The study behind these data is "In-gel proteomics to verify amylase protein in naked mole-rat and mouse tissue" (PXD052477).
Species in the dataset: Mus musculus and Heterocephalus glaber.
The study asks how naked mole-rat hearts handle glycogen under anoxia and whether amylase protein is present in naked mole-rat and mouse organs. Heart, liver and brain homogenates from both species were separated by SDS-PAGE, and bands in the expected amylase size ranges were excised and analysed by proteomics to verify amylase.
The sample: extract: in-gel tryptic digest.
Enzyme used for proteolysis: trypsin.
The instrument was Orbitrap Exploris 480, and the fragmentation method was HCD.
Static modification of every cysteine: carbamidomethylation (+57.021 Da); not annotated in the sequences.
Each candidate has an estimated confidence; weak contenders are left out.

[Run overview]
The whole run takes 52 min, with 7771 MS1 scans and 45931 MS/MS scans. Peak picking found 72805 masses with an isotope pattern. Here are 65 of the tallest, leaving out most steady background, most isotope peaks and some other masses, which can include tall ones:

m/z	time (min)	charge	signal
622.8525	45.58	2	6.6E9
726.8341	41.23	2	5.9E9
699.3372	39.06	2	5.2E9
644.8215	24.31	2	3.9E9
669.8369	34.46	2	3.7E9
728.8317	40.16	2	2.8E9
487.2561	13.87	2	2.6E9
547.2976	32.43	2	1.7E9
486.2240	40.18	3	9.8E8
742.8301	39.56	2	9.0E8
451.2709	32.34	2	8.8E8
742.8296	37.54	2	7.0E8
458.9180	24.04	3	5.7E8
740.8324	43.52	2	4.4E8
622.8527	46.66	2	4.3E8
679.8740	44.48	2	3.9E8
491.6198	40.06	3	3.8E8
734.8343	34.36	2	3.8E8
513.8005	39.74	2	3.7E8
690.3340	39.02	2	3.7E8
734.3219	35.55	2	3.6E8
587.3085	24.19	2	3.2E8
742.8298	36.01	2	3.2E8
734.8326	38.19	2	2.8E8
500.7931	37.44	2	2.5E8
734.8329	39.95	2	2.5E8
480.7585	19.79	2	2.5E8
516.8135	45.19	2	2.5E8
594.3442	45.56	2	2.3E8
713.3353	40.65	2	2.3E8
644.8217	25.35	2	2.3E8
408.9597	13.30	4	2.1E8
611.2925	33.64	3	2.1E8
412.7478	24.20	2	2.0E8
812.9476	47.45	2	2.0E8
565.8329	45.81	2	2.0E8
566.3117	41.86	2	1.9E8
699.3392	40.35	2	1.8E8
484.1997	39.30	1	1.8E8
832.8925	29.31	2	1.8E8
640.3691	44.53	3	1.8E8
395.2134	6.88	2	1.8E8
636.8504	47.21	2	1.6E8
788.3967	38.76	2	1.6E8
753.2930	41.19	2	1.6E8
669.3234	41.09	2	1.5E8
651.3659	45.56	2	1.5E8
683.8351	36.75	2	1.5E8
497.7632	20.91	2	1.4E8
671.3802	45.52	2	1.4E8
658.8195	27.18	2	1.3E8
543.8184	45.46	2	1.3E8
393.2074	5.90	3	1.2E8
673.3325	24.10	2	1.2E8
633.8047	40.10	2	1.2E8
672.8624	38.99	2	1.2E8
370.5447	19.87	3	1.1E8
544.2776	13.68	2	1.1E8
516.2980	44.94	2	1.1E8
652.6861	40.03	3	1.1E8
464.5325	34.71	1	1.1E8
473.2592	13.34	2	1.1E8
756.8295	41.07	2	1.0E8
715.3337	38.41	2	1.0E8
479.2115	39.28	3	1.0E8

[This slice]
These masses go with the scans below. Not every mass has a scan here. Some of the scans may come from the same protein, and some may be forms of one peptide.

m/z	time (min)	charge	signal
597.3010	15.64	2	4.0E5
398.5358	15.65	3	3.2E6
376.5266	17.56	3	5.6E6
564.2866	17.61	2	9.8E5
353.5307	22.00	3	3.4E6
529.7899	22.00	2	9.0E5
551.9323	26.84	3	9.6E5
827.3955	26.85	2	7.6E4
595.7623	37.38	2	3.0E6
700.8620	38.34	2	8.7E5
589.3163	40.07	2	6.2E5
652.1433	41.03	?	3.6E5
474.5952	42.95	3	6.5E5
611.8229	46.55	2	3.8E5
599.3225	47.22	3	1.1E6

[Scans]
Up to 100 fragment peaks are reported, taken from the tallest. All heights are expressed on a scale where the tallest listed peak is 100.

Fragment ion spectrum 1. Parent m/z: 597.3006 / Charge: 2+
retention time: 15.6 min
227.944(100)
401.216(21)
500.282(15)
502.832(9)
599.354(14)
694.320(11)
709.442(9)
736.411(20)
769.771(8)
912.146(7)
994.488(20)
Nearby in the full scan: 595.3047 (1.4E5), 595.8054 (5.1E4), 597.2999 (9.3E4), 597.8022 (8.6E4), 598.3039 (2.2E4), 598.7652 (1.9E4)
First choice: AQEEHVVPER
Reliability: confident, 99%
Alternative assignments: none
Fragment matches: 401.216 y3; 500.282 y4; 599.354 y5; 736.411 y6; 994.488 y8; 694.320 b6

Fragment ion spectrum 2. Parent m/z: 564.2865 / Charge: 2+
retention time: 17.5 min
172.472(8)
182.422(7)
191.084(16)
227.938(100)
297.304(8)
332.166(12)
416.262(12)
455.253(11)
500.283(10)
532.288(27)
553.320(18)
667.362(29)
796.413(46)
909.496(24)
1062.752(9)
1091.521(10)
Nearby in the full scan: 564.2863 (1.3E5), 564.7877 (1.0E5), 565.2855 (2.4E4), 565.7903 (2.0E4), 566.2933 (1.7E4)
First choice: M[Oxidation]ALENHGLAR
Reliability: confident, 99%
Alternative assignments: none
Fragment matches: 416.262 y4; 553.320 y5; 667.362 y6; 796.413 y7; 909.496 y8; 455.253 y8++; 332.166 b3; 191.084 a2; 532.288 prec-CH4SO++

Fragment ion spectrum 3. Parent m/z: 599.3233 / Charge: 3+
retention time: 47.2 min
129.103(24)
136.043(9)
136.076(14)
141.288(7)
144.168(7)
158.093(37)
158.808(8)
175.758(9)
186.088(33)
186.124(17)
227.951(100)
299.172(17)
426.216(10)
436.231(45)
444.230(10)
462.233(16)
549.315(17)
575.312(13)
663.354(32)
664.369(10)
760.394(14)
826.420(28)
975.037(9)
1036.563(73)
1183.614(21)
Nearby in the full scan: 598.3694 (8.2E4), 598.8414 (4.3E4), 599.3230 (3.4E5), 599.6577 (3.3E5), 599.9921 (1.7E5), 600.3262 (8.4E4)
First choice: NAIEGKFPLYNLGFGR
Reliability: confident, 99%
Alternative assignments: none
Fragment matches: 436.231 y4; 549.315 y5; 663.354 y6; 826.420 y7; 1036.563 y9; 1183.614 y10; 186.088 b2; 299.172 b3; 760.394 b7; 158.093 a2; 186.124 int GK; 462.233 int EGKF; 136.076 immonium Y

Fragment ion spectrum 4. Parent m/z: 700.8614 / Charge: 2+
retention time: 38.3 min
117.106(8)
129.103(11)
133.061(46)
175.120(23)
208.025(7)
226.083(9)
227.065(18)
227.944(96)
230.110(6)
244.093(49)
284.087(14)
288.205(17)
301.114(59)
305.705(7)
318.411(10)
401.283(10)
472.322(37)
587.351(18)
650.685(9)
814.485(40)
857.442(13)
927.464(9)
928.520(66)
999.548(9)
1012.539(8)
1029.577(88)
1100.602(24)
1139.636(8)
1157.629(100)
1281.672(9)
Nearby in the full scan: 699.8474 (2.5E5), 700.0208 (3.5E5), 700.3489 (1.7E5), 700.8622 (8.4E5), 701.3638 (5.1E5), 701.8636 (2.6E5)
First choice: DQGATNINDALLR
Reliability: confident, 99%
Alternative assignments: none
Fragment matches: 175.120 y1; 288.205 y2; 401.283 y3; 472.322 y4; 587.351 y5; 814.485 y7; 928.520 y8; 1029.577 y9; 1100.602 y10; 1157.629 y11; 244.093 b2; 301.114 b3; 1012.539 y9-NH3; 1139.636 y11-H2O; 226.083 b2-H2O; 227.065 b2-NH3; 284.087 b3-NH3

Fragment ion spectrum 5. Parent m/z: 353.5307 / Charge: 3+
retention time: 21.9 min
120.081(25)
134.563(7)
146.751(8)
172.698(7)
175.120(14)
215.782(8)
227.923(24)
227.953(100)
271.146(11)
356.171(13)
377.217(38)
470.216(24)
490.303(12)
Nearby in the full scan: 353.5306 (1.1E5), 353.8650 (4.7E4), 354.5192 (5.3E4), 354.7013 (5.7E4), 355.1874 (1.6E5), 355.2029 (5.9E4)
First choice: FAHNVITTR
Reliability: confident, 99%
Alternative assignments: none
Fragment matches: 175.120 y1; 377.217 y3; 490.303 y4; 356.171 b3; 470.216 b4; 120.081 immonium F

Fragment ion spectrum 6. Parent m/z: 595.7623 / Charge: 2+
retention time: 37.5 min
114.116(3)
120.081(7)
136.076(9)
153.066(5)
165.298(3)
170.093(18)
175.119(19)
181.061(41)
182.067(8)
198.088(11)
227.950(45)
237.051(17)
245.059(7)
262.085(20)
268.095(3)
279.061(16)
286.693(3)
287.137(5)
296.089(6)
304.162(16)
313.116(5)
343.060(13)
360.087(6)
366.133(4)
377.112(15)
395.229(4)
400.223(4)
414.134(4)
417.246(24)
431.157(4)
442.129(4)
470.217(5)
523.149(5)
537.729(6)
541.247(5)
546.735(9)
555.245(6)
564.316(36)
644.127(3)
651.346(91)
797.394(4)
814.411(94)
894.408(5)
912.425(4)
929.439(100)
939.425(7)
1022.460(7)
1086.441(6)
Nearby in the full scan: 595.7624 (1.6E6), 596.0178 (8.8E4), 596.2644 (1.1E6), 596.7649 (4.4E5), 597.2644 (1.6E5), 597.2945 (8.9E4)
First choice: NM[Oxidation]DYSFLER
Reliability: confident, 99%
Alternative assignments: none
Fragment matches: 175.119 y1; 304.162 y2; 417.246 y3; 564.316 y4; 651.346 y5; 814.411 y6; 929.439 y7; 262.085 b2; 377.112 b3; 287.137 y2-NH3; 400.223 y3-NH3; 198.088 b2-CH4SO; 245.059 b2-NH3; 313.116 b3-CH4SO; 360.087 b3-NH3; 523.149 b4-NH3; 366.133 int DYS; 120.081 immonium F; 136.076 immonium Y

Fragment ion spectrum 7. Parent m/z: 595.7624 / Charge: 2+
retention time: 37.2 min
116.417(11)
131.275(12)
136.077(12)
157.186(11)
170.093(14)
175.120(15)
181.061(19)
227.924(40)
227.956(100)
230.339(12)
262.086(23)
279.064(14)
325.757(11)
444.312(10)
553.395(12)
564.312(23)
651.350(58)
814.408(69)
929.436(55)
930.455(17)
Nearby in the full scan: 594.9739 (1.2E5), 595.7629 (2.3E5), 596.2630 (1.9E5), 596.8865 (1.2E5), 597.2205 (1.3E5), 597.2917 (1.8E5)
The same precursor as scan 6 and at about the same time. Recurring here: that scan's b2, y1, y4, y5, y6 and y7.
First choice: NM[Oxidation]DYSFLER
Reliability: confident, 99%
Alternative assignments: none
Fragment matches: 175.120 y1; 564.312 y4; 651.350 y5; 814.408 y6; 929.436 y7; 262.086 b2; 136.077 immonium Y

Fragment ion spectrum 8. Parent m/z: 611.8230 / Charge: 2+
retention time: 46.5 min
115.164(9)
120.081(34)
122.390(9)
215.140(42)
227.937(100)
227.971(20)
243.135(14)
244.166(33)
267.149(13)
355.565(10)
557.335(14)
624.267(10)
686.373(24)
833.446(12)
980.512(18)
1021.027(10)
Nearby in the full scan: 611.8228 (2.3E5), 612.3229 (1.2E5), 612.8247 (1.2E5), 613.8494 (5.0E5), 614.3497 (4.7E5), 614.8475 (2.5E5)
First choice: EIFFEAELPK
Reliability: confident, 99%
Alternative assignments: none
Fragment matches: 244.166 y2; 557.335 y5; 686.373 y6; 833.446 y7; 980.512 y8; 243.135 b2; 215.140 a2; 120.081 immonium F

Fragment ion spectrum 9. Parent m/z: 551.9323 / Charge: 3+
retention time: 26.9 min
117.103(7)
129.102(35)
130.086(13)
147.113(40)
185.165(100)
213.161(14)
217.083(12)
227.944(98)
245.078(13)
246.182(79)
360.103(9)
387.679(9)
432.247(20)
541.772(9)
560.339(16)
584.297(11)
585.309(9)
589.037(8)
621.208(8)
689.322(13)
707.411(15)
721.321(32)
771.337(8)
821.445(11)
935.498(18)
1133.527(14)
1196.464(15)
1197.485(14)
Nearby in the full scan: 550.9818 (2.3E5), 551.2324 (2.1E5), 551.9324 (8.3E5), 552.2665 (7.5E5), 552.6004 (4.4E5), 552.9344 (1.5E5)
First choice: LVDEDM[Oxidation]NNFKADVK
Reliability: confident, 99%
Alternative assignments: none
Fragment matches: 147.113 y1; 246.182 y2; 432.247 y4; 560.339 y5; 707.411 y6; 821.445 y7; 935.498 y8; 541.772 y9++; 721.321 y12++; 213.161 b2; 129.102 y1-H2O; 130.086 y1-NH3; 689.322 y12-CH4SO++; 185.165 a2; 217.083 int DE-CO; 245.078 int DE; 360.103 int DED

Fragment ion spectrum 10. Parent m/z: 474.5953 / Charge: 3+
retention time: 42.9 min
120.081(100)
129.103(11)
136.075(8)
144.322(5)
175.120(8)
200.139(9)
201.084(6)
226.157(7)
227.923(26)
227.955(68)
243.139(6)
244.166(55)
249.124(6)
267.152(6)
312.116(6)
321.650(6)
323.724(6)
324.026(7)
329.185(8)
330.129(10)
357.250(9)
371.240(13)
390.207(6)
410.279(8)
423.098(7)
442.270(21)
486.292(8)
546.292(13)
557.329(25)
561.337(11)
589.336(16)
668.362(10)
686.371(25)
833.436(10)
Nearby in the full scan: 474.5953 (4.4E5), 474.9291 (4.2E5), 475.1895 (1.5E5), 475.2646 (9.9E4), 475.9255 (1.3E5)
Against scan 8, the neutral mass is about 199.13 Da heavier. The peaks in common include scan 8's y2, y5, y6 and y7. Shifted by that mass: scan 8's b2 to 442.270 (b4 here).
First choice: AKEIFFEAELPK
Reliability: confident, 99%
Alternative assignments: none
Fragment matches: 244.166 y2; 357.250 y3; 486.292 y4; 557.329 y5; 686.371 y6; 833.436 y7; 200.139 b2; 329.185 b3; 442.270 b4; 589.336 b5; 129.103 y1-H2O; 226.157 y2-H2O; 668.362 y6-H2O; 561.337 a5; 330.129 int EAE; 120.081 immonium F

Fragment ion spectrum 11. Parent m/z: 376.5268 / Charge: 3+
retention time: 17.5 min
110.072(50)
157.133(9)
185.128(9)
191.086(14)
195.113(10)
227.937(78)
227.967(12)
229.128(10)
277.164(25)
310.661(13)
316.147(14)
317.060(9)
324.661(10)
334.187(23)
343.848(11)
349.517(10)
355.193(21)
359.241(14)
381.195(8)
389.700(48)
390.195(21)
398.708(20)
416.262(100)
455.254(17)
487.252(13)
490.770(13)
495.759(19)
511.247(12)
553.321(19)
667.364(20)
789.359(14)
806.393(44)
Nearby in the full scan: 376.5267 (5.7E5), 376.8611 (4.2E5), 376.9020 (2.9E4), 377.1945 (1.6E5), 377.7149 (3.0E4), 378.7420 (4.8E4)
The same neutral mass as scan 2, at another charge and at about the same time. Shared peaks include scan 2's y4, y5, y6 and y8++.
First choice: M[Oxidation]ALENHGLAR
Reliability: confident, 99%
Alternative assignments: none
Fragment matches: 359.241 y3; 416.262 y4; 553.321 y5; 277.164 y5++; 667.364 y6; 334.187 y6++; 398.708 y7++; 455.254 y8++; 490.770 y9++; 229.128 y2-NH3; 389.700 y7-H2O++; 390.195 y7-NH3++; 191.086 a2; 355.193 prec-CH4SO+++; 157.133 int AL-CO; 185.128 int AL; 110.072 immonium H

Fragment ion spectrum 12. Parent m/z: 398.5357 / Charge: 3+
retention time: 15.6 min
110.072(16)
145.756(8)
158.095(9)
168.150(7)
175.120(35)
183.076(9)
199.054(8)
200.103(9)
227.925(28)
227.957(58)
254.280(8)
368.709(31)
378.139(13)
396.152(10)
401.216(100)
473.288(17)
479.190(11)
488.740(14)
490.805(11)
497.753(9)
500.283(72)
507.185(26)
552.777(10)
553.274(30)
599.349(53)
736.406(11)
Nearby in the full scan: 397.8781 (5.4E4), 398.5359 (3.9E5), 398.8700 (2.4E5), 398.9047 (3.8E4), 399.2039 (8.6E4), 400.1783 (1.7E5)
Same neutral mass as scan 1, at another charge and at about the same time. The peaks in common include that scan's y3, y4, y5 and y6.
First choice: AQEEHVVPER
Reliability: confident, 99%
Alternative assignments: none
Fragment matches: 175.120 y1; 401.216 y3; 500.283 y4; 599.349 y5; 736.406 y6; 368.709 y6++; 497.753 y8++; 200.103 b2; 158.095 y1-NH3; 552.777 y9-H2O++; 553.274 y9-NH3++; 183.076 b2-NH3; 378.139 int EEH-H2O; 396.152 int EEH; 110.072 immonium H

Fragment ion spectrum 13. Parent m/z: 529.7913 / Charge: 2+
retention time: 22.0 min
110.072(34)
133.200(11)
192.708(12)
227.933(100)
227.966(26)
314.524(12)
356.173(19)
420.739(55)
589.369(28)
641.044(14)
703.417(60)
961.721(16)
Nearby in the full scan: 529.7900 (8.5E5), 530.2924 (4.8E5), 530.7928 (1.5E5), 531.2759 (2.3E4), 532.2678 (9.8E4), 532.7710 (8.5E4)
First choice: FAHNVITTR
Reliability: fairly confident, 90%
Alternative assignments: none
Fragment matches: 589.369 y5; 703.417 y6; 420.739 y7++; 356.173 b3; 110.072 immonium H

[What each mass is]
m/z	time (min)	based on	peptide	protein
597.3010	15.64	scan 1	AQEEHVVPER	Itih3
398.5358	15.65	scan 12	AQEEHVVPER	Itih3
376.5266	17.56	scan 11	M[Oxidation]ALENHGLAR	Itih3
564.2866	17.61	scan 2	M[Oxidation]ALENHGLAR	Itih3
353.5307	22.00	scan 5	FAHNVITTR	Itih3
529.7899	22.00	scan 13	FAHNVITTR	Itih3
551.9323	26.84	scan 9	LVDEDM[Oxidation]NNFKADVK	Itih3
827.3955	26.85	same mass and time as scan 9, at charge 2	LVDEDM[Oxidation]NNFKADVK	Itih3
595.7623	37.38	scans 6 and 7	NM[Oxidation]DYSFLER	Itih3
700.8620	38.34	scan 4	DQGATNINDALLR	Itih3
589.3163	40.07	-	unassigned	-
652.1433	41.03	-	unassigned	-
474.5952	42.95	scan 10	AKEIFFEAELPK	Itih3
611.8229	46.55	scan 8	EIFFEAELPK	Itih3
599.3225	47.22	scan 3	NAIEGKFPLYNLGFGR	Itih3

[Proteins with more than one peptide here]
- Scans 1, 2, 3, 4, 5, 6, 7, 8, 9, 10, 11, 12 and 13: 9 peptides of Inter-alpha-trypsin inhibitor heavy chain H3 (Itih3, A0AAX6Q430, Heterocephalus glaber). These scans cover residues 58-66, 74-85, 356-368, 376-385, 414-448 and 507-520 of its 887 residues.